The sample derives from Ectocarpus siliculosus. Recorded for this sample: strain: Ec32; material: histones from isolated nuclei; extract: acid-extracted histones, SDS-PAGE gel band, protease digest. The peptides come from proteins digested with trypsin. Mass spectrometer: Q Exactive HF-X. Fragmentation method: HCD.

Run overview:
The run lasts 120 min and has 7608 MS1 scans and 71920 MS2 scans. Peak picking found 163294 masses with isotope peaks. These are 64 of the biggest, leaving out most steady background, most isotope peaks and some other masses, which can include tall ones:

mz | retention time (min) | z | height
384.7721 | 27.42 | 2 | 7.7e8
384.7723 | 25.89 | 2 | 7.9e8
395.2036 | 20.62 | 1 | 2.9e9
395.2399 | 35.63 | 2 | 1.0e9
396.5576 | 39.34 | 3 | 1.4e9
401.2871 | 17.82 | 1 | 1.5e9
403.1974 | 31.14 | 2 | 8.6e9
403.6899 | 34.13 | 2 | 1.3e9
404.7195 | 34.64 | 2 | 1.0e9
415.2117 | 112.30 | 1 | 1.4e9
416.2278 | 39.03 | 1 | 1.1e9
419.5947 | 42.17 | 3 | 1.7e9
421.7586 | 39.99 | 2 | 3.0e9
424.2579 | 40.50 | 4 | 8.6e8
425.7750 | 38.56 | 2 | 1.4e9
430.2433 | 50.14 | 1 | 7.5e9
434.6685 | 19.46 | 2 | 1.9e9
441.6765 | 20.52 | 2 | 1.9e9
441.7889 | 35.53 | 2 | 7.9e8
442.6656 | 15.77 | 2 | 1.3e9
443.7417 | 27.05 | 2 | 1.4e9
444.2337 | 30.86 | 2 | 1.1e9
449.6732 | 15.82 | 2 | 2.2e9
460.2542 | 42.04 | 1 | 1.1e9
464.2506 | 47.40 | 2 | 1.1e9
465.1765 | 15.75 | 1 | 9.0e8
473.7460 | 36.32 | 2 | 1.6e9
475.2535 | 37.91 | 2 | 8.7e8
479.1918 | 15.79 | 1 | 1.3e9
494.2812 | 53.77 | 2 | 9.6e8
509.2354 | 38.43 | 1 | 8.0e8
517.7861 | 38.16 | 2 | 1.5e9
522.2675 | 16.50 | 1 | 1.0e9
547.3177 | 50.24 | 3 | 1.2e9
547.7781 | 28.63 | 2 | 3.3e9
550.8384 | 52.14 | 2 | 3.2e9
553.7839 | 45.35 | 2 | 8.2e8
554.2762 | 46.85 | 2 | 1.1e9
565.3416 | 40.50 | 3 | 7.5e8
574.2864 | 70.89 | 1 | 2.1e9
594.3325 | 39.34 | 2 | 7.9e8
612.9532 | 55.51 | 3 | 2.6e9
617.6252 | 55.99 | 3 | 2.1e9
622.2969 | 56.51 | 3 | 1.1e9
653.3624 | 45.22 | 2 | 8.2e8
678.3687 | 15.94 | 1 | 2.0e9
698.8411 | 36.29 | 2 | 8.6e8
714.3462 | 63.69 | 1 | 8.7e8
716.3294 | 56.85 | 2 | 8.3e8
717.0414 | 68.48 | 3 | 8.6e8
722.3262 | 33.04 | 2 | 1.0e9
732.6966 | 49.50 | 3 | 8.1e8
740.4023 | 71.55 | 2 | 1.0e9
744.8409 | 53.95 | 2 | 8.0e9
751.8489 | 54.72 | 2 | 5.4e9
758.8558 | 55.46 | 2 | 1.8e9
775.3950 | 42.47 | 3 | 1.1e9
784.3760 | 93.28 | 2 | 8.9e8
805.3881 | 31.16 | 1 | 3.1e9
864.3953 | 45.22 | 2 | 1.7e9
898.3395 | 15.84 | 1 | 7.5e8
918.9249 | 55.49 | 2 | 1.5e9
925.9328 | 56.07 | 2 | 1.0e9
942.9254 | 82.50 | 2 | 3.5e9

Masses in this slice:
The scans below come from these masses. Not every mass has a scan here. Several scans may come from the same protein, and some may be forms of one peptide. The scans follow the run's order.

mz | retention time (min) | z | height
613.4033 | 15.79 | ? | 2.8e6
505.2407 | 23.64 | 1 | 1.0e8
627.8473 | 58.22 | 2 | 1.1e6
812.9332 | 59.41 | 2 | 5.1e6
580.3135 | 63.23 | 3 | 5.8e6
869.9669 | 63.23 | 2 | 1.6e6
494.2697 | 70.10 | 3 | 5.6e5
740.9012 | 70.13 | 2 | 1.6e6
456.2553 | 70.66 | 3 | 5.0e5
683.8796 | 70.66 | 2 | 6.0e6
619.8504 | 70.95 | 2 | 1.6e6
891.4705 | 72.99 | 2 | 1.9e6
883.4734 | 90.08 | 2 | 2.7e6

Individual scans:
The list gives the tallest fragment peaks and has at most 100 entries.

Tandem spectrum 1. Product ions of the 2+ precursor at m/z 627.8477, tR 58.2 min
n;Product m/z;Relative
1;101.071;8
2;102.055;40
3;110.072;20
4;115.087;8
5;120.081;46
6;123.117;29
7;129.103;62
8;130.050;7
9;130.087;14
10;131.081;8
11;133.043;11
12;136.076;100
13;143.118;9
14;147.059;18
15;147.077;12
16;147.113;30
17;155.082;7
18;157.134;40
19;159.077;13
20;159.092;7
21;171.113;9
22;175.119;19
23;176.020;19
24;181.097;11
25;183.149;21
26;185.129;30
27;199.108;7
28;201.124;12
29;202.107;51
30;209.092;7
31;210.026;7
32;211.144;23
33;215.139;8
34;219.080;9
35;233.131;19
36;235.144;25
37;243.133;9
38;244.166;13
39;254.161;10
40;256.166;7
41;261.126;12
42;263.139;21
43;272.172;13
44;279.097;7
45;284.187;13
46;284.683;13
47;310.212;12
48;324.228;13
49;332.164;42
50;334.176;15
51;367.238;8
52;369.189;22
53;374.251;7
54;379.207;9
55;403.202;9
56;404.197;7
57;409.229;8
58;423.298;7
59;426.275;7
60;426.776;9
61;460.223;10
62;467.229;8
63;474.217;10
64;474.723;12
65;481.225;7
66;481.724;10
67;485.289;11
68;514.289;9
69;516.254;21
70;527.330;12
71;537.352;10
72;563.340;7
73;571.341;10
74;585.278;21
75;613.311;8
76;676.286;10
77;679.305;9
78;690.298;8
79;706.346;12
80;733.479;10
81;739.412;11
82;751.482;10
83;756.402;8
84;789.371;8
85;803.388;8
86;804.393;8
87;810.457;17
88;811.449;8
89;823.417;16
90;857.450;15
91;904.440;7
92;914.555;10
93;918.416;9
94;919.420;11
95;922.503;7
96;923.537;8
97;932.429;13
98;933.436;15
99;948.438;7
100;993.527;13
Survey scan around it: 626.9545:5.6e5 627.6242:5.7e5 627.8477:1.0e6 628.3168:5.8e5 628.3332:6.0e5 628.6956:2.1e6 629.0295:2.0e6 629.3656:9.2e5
Best match: IAM(+15.99)LAIAGHLTQ (possible)
Annotation:
| m/z | ion |
|---|---|
| 101.071 | Imm-Q |
| 110.072 | Imm-H |
| 130.050 | y_1-NH3 |
| 147.077 | y_1 |
| 157.134 | a_2 |
| 185.129 | b_2 |
| 332.164 | b_3 |
| 739.412 | y_7 |
| 810.457 | y_8 |
| 923.537 | y_9 |

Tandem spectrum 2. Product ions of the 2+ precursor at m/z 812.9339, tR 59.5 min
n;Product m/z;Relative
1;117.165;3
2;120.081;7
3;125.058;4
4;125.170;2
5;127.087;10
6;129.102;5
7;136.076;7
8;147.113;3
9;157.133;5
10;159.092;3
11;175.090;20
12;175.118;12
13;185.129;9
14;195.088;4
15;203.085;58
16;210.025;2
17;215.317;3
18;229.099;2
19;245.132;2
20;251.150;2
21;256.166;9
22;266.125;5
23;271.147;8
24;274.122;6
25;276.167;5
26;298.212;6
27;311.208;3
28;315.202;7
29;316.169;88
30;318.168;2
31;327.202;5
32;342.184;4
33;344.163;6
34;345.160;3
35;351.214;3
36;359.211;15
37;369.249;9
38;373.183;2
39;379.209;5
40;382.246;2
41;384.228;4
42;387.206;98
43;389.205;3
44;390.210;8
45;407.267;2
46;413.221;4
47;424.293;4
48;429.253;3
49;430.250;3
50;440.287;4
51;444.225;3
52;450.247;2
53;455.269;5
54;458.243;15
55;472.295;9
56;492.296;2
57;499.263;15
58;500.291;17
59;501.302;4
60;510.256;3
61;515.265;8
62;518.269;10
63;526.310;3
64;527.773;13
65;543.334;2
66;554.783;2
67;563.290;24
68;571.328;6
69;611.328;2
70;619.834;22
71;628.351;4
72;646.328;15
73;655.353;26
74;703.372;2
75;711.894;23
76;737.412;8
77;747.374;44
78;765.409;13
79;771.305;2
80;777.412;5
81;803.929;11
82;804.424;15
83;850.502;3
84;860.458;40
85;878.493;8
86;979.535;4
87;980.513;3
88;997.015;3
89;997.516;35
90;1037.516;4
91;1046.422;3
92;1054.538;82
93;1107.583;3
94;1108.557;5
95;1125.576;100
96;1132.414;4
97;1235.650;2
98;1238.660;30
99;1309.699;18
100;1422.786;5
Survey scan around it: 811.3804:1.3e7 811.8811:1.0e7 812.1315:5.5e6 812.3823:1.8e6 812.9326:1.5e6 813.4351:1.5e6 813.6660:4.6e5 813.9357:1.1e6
Best match: AMLAIAGHLTQQNTR (confident)
Annotation:
| m/z | ion |
|---|---|
| 157.133 | internal LA-CO |
| 175.090 | a_2 |
| 175.118 | y_1 |
| 185.129 | internal LA |
| 195.088 | internal GH |
| 203.085 | b_2 |
| 245.132 | internal ML |
| 251.150 | internal HL |
| 256.166 | internal AIA |
| 266.125 | internal AGH |
| 276.167 | y_2 |
| 298.212 | internal LAI |
| 316.169 | b_3 |
| 359.211 | a_4 |
| 369.249 | internal LAIA |
| 373.183 | y_3-NH3 |
| 379.209 | internal IAGH |
| 387.206 | b_4 |
| 390.210 | y_3 |
| 429.253 | internal MLAI |
| 472.295 | a_5 |
| 499.263 | y_8²⁺ |
| 500.291 | b_5 |
| 518.269 | y_4 |
| 527.773 | y_9²⁺ |
| 543.334 | a_6 |
| 554.783 | y_10-NH3²⁺ |
| 563.290 | y_10²⁺ |
| 571.328 | b_6 |
| 619.834 | y_11²⁺ |
| 628.351 | b_7 |
| 646.328 | y_5 |
| 655.353 | y_12²⁺ |
| 711.894 | y_13²⁺ |
| 737.412 | a_8 |
| 747.374 | y_6 |
| 765.409 | b_8 |
| 777.412 | y_14²⁺ |
| 803.929 | p-H2O²⁺ |
| 804.424 | p-NH3²⁺ |
| 850.502 | a_9 |
| 860.458 | y_7 |
| 878.493 | b_9 |
| 979.535 | b_10 |
| 997.516 | y_8 |
| 1037.516 | y_9-NH3 |
| 1054.538 | y_9 |
| 1108.557 | y_10-NH3 |
| 1125.576 | y_10 |
| 1235.650 | b_12 |
| 1238.660 | y_11 |
| 1309.699 | y_12 |
| 1422.786 | y_13 |

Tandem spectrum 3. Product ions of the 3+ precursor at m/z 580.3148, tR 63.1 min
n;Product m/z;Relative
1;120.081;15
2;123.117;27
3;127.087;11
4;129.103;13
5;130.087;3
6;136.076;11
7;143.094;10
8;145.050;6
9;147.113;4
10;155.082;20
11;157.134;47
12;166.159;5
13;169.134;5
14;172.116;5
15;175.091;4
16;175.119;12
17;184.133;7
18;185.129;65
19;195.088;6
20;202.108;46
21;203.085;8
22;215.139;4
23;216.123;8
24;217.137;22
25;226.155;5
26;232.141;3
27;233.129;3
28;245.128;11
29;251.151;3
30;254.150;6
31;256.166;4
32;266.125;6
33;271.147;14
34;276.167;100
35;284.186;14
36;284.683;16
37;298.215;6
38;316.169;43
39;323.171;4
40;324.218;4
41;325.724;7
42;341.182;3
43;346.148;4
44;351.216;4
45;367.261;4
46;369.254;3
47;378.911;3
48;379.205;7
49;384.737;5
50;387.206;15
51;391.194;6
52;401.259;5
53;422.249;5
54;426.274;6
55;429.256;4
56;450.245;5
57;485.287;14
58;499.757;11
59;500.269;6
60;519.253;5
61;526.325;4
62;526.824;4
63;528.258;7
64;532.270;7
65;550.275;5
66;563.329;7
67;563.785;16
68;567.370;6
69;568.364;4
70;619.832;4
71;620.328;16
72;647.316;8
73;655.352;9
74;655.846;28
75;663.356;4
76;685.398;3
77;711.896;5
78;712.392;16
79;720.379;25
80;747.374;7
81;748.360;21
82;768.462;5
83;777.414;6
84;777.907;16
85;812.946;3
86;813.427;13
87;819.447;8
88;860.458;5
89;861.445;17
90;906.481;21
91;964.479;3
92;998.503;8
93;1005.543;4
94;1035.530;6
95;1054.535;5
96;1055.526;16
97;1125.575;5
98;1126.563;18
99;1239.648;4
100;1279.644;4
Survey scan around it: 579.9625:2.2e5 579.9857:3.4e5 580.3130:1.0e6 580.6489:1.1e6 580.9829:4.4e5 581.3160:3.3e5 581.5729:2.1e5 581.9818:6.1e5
Relative to scan 2, the neutral mass is about 114.07 Da heavier. The peaks in common include scan 2's y_1 and y_2. Moved by the same mass, divided by the ion's charge: that scan's y_6 to 861.445 (y_7 here), y_10 to 1239.648 (y_11 here), y_10²⁺ to 620.328 (y_11²⁺ here), y_12²⁺ to 712.392 (y_13²⁺ here).
Best match: IAMLAIAGHLTQQN(+0.98)TR (confident)
Annotation:
| m/z | ion |
|---|---|
| 157.134 | a_2 |
| 175.091 | internal AM-CO |
| 175.119 | y_1 |
| 185.129 | b_2 |
| 195.088 | internal GH |
| 203.085 | internal AM |
| 215.139 | internal LT |
| 251.151 | internal HL |
| 256.166 | internal AIA |
| 266.125 | internal AGH |
| 276.167 | y_2 |
| 298.215 | internal LAI |
| 316.169 | b_3 |
| 369.254 | internal LAIA |
| 387.206 | internal AMLA |
| 391.194 | y_3 |
| 401.259 | a_4 |
| 429.256 | b_4 |
| 499.757 | y_8²⁺ |
| 519.253 | y_4 |
| 563.785 | y_10²⁺ |
| 620.328 | y_11²⁺ |
| 647.316 | y_5 |
| 655.846 | y_12²⁺ |
| 712.392 | y_13²⁺ |
| 748.360 | y_6 |
| 777.907 | y_14²⁺ |
| 813.427 | y_15²⁺ |
| 861.445 | y_7 |
| 998.503 | y_8 |
| 1055.526 | y_9 |
| 1126.563 | y_10 |
| 1239.648 | y_11 |

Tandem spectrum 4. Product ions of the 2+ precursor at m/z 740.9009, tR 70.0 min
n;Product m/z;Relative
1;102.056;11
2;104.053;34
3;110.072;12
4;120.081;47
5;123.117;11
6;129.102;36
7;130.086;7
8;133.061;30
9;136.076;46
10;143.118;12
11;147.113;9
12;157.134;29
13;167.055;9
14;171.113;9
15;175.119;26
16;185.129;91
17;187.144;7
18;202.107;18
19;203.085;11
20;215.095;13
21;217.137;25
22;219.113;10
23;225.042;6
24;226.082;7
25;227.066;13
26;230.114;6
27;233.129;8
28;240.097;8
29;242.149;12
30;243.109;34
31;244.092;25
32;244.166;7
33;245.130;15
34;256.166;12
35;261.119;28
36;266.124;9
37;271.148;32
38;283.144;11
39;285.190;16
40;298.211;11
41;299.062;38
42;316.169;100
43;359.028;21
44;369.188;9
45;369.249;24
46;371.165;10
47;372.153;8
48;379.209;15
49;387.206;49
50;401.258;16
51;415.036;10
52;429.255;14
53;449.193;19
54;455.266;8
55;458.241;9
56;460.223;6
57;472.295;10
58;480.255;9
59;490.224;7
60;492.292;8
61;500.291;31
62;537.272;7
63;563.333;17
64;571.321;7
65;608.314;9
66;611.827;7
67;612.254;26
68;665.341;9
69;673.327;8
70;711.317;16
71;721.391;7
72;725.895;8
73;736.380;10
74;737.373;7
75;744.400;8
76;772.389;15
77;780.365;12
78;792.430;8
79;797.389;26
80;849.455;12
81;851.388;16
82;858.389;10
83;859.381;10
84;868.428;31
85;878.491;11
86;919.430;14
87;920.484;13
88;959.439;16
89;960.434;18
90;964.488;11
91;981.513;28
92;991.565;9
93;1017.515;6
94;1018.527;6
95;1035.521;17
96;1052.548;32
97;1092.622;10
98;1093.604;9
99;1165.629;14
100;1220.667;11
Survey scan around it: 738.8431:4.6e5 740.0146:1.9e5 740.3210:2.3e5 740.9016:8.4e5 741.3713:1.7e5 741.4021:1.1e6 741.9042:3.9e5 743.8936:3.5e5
Relative to scan 3, the neutral mass is about 258.14 Da lighter. Shared peaks include that scan's b_2, b_3 and b_4. Shifted by that mass: that scan's y_3 to 133.061 (y_1 here), y_4 to 261.119 (y_2 here), y_6 to 490.224 (y_4 here), y_9 to 797.389 (y_7 here), y_10 to 868.428 (y_8 here).
Best match: IAMLAIAGHLTQQN (confident)
Annotation:
| m/z | ion |
|---|---|
| 104.053 | Imm-M |
| 110.072 | Imm-H |
| 133.061 | y_1 |
| 157.134 | a_2 |
| 185.129 | b_2 |
| 242.149 | internal IAG |
| 243.109 | y_2-H2O |
| 244.092 | y_2-NH3 |
| 256.166 | internal AIA |
| 261.119 | y_2 |
| 266.124 | internal AGH |
| 298.211 | internal LAI |
| 316.169 | b_3 |
| 369.249 | internal LAIA |
| 371.165 | y_3-H2O |
| 372.153 | y_3-NH3 |
| 379.209 | internal IAGH |
| 387.206 | internal AMLA |
| 401.258 | a_4 |
| 429.255 | b_4 |
| 472.295 | a_5 |
| 480.255 | internal HLTQ |
| 490.224 | y_4 |
| 500.291 | b_5 |
| 780.365 | y_7-NH3 |
| 797.389 | y_7 |
| 868.428 | y_8 |
| 878.491 | b_9 |
| 964.488 | y_9-NH3 |
| 981.513 | y_9 |
| 1035.521 | y_10-NH3 |
| 1052.548 | y_10 |
| 1092.622 | b_11 |
| 1165.629 | y_11 |

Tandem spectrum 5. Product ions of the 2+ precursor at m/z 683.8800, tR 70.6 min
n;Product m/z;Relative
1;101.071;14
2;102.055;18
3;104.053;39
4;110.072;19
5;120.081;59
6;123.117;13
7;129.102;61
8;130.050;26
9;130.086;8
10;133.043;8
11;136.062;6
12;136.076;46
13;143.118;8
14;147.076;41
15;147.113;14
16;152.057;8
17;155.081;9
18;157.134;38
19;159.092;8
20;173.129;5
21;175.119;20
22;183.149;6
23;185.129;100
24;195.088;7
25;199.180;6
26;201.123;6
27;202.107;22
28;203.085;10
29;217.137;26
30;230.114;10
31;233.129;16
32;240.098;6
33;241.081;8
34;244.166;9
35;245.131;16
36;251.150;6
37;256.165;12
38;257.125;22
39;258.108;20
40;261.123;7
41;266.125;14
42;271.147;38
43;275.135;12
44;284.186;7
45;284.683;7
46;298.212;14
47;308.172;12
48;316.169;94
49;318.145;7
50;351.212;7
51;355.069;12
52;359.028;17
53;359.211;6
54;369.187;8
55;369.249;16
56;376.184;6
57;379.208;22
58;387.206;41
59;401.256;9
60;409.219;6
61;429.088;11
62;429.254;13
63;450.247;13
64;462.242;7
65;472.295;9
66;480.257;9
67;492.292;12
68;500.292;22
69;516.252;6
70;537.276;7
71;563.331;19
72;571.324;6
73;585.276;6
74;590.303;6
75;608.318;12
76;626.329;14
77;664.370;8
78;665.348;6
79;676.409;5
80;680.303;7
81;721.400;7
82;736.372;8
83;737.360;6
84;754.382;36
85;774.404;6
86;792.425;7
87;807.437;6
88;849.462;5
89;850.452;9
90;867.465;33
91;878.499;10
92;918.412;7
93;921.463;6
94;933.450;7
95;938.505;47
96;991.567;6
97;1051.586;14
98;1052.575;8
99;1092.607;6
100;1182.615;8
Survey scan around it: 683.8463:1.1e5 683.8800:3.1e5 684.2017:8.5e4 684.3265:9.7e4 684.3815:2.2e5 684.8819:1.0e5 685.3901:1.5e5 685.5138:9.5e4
Against scan 4, this peptide measures about 114.04 Da lighter. Recurring here: that scan's b_2, b_3, b_4, b_5, b_9 and b_11. Moved by the same mass: that scan's y_2 to 147.076 (y_1 here), y_4 to 376.184 (y_3 here), y_8 to 754.382 (y_7 here), y_9 to 867.465 (y_8 here), y_10 to 938.505 (y_9 here).
Best match: IAMLAIAGHLTQQ (confident)
Annotation:
| m/z | ion |
|---|---|
| 101.071 | Imm-Q |
| 104.053 | Imm-M |
| 110.072 | Imm-H |
| 130.050 | y_1-NH3 |
| 147.076 | y_1 |
| 157.134 | a_2 |
| 185.129 | b_2 |
| 195.088 | internal GH |
| 203.085 | internal AM |
| 217.137 | internal ML-CO |
| 230.114 | internal TQ |
| 245.131 | internal ML |
| 251.150 | internal HL |
| 256.165 | internal AIA |
| 257.125 | y_2-H2O |
| 258.108 | y_2-NH3 |
| 266.125 | internal AGH |
| 275.135 | y_2 |
| 298.212 | internal LAI |
| 308.172 | internal GHL |
| 316.169 | b_3 |
| 369.187 | y_7-NH3²⁺ |
| 369.249 | internal LAIA |
| 376.184 | y_3 |
| 379.208 | internal IAGH |
| 387.206 | internal AMLA |
| 401.256 | a_4 |
| 409.219 | internal GHLT |
| 429.254 | b_4 |
| 472.295 | a_5 |
| 480.257 | internal HLTQ |
| 500.292 | b_5 |
| 608.318 | y_5-H2O |
| 626.329 | y_5 |
| 665.348 | y_6-H2O |
| 736.372 | y_7-H2O |
| 737.360 | y_7-NH3 |
| 754.382 | y_7 |
| 849.462 | y_8-H2O |
| 850.452 | y_8-NH3 |
| 867.465 | y_8 |
| 878.499 | b_9 |
| 921.463 | y_9-NH3 |
| 938.505 | y_9 |
| 991.567 | b_10 |
| 1051.586 | y_10 |
| 1092.607 | b_11 |
| 1182.615 | y_11 |

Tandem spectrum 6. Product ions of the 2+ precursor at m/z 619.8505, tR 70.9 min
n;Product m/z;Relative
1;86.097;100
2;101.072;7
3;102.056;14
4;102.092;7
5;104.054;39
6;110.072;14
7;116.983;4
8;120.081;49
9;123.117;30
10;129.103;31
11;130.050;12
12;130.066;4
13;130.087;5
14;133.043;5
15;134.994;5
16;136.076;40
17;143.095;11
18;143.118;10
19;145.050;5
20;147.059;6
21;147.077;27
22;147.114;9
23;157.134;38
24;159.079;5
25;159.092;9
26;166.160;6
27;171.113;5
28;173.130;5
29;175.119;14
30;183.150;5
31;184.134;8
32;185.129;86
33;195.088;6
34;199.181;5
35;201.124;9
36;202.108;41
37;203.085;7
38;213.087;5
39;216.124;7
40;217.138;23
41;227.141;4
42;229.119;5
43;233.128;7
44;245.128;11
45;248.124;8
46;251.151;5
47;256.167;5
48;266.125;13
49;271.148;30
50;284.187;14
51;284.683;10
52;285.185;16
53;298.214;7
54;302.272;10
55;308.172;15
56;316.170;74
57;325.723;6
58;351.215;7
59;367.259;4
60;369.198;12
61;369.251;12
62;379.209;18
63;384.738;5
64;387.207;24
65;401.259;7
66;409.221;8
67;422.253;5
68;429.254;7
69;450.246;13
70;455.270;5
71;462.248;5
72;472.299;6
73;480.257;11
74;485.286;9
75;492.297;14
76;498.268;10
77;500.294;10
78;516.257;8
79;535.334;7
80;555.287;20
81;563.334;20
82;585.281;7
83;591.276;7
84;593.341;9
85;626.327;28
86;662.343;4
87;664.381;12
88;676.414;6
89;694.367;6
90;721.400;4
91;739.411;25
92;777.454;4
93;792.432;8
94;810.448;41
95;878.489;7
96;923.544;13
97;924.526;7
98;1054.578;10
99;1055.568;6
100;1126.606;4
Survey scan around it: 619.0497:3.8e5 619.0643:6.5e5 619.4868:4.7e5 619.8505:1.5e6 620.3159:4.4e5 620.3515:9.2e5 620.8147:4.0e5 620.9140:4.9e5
Against scan 5, this peptide measures about 128.06 Da lighter. Recurring here: scan 5's b_2, b_3, b_4, b_5, b_9 and y_1. Moved by the same mass: that scan's y_3 to 248.124 (y_2 here), y_5 to 498.268 (y_4 here), y_7 to 626.327 (y_6 here), y_8 to 739.411 (y_7 here), y_9 to 810.448 (y_8 here).
Best match: IAMLAIAGHLTQ (confident)
Annotation:
| m/z | ion |
|---|---|
| 86.097 | Imm-L/I |
| 101.072 | Imm-Q |
| 104.054 | Imm-M |
| 110.072 | Imm-H |
| 130.050 | y_1-NH3 |
| 147.077 | y_1 |
| 157.134 | a_2 |
| 185.129 | b_2 |
| 195.088 | internal GH |
| 203.085 | internal AM |
| 248.124 | y_2 |
| 251.151 | internal HL |
| 256.167 | internal AIA |
| 266.125 | internal AGH |
| 298.214 | internal LAI |
| 308.172 | internal GHL |
| 316.170 | b_3 |
| 369.251 | internal LAIA |
| 379.209 | internal IAGH |
| 387.207 | internal AMLA |
| 401.259 | a_4 |
| 409.221 | internal GHLT |
| 429.254 | b_4 |
| 472.299 | a_5 |
| 480.257 | y_4-H2O |
| 498.268 | y_4 |
| 500.294 | b_5 |
| 555.287 | y_5 |
| 626.327 | y_6 |
| 721.400 | y_7-H2O |
| 739.411 | y_7 |
| 792.432 | y_8-H2O |
| 810.448 | y_8 |
| 878.489 | b_9 |
| 1054.578 | y_10 |

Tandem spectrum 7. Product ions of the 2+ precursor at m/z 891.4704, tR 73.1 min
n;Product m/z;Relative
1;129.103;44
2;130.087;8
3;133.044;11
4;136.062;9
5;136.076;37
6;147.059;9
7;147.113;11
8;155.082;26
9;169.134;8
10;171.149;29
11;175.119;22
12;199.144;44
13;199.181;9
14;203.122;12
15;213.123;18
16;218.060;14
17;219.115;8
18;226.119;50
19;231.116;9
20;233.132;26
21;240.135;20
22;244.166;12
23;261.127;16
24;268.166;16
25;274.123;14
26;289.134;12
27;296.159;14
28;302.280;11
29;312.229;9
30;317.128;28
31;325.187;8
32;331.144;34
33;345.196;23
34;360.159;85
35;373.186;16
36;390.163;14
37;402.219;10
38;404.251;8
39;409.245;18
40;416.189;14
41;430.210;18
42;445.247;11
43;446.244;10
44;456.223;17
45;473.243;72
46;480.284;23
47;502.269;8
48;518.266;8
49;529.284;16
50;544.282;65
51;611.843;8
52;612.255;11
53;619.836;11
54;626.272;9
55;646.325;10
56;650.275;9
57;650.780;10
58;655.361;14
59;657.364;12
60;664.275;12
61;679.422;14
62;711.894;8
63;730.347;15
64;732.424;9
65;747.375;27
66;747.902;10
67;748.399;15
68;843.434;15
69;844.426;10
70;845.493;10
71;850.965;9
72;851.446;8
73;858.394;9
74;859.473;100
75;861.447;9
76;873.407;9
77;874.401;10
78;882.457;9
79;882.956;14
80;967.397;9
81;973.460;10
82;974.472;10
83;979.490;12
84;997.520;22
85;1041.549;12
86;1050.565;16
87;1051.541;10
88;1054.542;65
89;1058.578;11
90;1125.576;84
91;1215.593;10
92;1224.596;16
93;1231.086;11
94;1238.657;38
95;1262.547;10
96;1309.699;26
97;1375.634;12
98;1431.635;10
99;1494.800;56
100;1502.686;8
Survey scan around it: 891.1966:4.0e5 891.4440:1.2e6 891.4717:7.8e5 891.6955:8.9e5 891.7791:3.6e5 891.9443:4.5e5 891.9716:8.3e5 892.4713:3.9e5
Relative to scan 2, this peptide measures about 157.07 Da heavier. Shared peaks include that scan's y_6, y_8, y_9, y_10, y_11, y_11²⁺, y_12 and y_13²⁺. Moved by the same mass: scan 2's b_2 to 360.159 (b_3 here), b_3 to 473.243 (b_4 here), b_4 to 544.282 (b_5 here), b_5 to 657.364 (b_6 here).
Best match: (+27.99)-IAM(+15.99)LAIAGHLTQQNTR (probable)
Annotation:
| m/z | ion |
|---|---|
| 175.119 | y_1 |
| 213.123 | b_2 |
| 296.159 | b_3-CH4SO |
| 360.159 | b_3 |
| 373.186 | y_3-NH3 |
| 409.245 | b_4-CH4SO |
| 445.247 | a_4 |
| 473.243 | b_4 |
| 480.284 | b_5-CH4SO |
| 518.266 | y_4 |
| 544.282 | b_5 |
| 619.836 | y_11²⁺ |
| 646.325 | y_5 |
| 657.364 | b_6 |
| 711.894 | y_13²⁺ |
| 730.347 | y_6-NH3 |
| 747.375 | y_6 |
| 843.434 | y_7-NH3 |
| 859.473 | p-CH4SO²⁺ |
| 882.457 | p-H2O²⁺ |
| 882.956 | p-NH3²⁺ |
| 997.520 | y_8 |
| 1054.542 | y_9 |
| 1125.576 | y_10 |
| 1238.657 | y_11 |
| 1309.699 | y_12 |

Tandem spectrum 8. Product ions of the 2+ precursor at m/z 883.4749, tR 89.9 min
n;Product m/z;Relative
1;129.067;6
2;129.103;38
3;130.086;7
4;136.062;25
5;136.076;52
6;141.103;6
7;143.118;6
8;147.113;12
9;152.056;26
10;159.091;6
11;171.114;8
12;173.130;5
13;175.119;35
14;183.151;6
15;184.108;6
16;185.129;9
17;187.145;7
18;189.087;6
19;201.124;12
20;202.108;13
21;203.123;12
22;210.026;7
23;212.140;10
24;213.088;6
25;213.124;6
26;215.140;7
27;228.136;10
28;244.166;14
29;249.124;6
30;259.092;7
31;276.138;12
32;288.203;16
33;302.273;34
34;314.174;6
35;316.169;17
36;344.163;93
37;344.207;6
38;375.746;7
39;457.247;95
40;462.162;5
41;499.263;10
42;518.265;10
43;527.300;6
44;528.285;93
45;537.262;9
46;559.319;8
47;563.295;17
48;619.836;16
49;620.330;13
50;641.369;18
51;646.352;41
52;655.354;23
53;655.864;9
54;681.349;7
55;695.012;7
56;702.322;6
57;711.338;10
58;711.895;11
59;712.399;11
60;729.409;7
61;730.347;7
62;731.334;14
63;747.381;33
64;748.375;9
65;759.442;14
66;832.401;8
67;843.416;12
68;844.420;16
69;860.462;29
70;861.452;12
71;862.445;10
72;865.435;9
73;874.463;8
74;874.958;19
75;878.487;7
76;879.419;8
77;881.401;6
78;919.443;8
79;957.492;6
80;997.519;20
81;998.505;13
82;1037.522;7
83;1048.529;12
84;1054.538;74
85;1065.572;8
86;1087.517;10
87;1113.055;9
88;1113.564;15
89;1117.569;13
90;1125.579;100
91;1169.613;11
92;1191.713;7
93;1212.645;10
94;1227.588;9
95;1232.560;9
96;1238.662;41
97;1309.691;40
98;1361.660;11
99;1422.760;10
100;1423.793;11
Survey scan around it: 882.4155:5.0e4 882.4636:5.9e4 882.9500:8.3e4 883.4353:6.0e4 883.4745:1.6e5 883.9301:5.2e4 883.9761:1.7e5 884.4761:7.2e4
Relative to scan 7, the neutral mass is about 15.99 Da lighter. Recurring here: scan 7's y_6, y_8, y_9, y_10, y_11, y_11²⁺, y_12 and y_13²⁺. Shifted by that mass: that scan's b_3 to 344.163, b_4 to 457.247, b_5 to 528.285, b_6 to 641.369.
Best match: (+27.99)-IAMLAIAGHLTQQNTR (probable)
Annotation:
| m/z | ion |
|---|---|
| 129.067 | internal AG |
| 175.119 | y_1 |
| 185.129 | a_2 |
| 187.145 | internal LT-CO |
| 213.124 | b_2 |
| 215.140 | internal LT |
| 316.169 | a_3 |
| 344.163 | b_3 |
| 457.247 | b_4 |
| 499.263 | y_8²⁺ |
| 518.265 | y_4 |
| 528.285 | b_5 |
| 563.295 | y_10²⁺ |
| 619.836 | y_11²⁺ |
| 641.369 | b_6 |
| 646.352 | y_12-H2O²⁺ |
| 655.354 | y_12²⁺ |
| 711.895 | y_13²⁺ |
| 712.399 | b_7 |
| 730.347 | y_6-NH3 |
| 747.381 | y_6 |
| 860.462 | y_7 |
| 874.463 | p-H2O²⁺ |
| 874.958 | p-NH3²⁺ |
| 997.519 | y_8 |
| 1037.522 | y_9-NH3 |
| 1054.538 | y_9 |
| 1125.579 | y_10 |
| 1238.662 | y_11 |
| 1309.691 | y_12 |

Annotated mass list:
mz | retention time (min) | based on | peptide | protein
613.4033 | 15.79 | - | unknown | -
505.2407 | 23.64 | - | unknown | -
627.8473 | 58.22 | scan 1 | IAM(+15.99)LAIAGHLTQ (only a guess) | LHCP48, if the peptide is right
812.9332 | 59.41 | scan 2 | AMLAIAGHLTQQNTR | LHCP48
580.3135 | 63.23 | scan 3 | IAMLAIAGHLTQQN(+0.98)TR | LHCP48
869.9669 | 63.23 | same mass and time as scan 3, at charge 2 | IAMLAIAGHLTQQN(+0.98)TR | LHCP48
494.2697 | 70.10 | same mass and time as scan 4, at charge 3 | IAMLAIAGHLTQQN | LHCP48
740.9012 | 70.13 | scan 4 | IAMLAIAGHLTQQN | LHCP48
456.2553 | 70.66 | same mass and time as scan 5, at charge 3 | IAMLAIAGHLTQQ | LHCP48
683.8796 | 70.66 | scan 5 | IAMLAIAGHLTQQ | LHCP48
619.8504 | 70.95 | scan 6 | IAMLAIAGHLTQ | LHCP48
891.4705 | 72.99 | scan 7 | (+27.99)-IAM(+15.99)LAIAGHLTQQNTR | LHCP48
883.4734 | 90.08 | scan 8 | (+27.99)-IAMLAIAGHLTQQNTR | LHCP48

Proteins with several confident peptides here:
- Scans 2, 3, 4, 5, 6, 7 and 8: 5 peptides of Light harvesting complex protein (LHCP48, D8LNK6). These scans cover residues 82-97 of its 377 residues. Scan 1 may belong here too.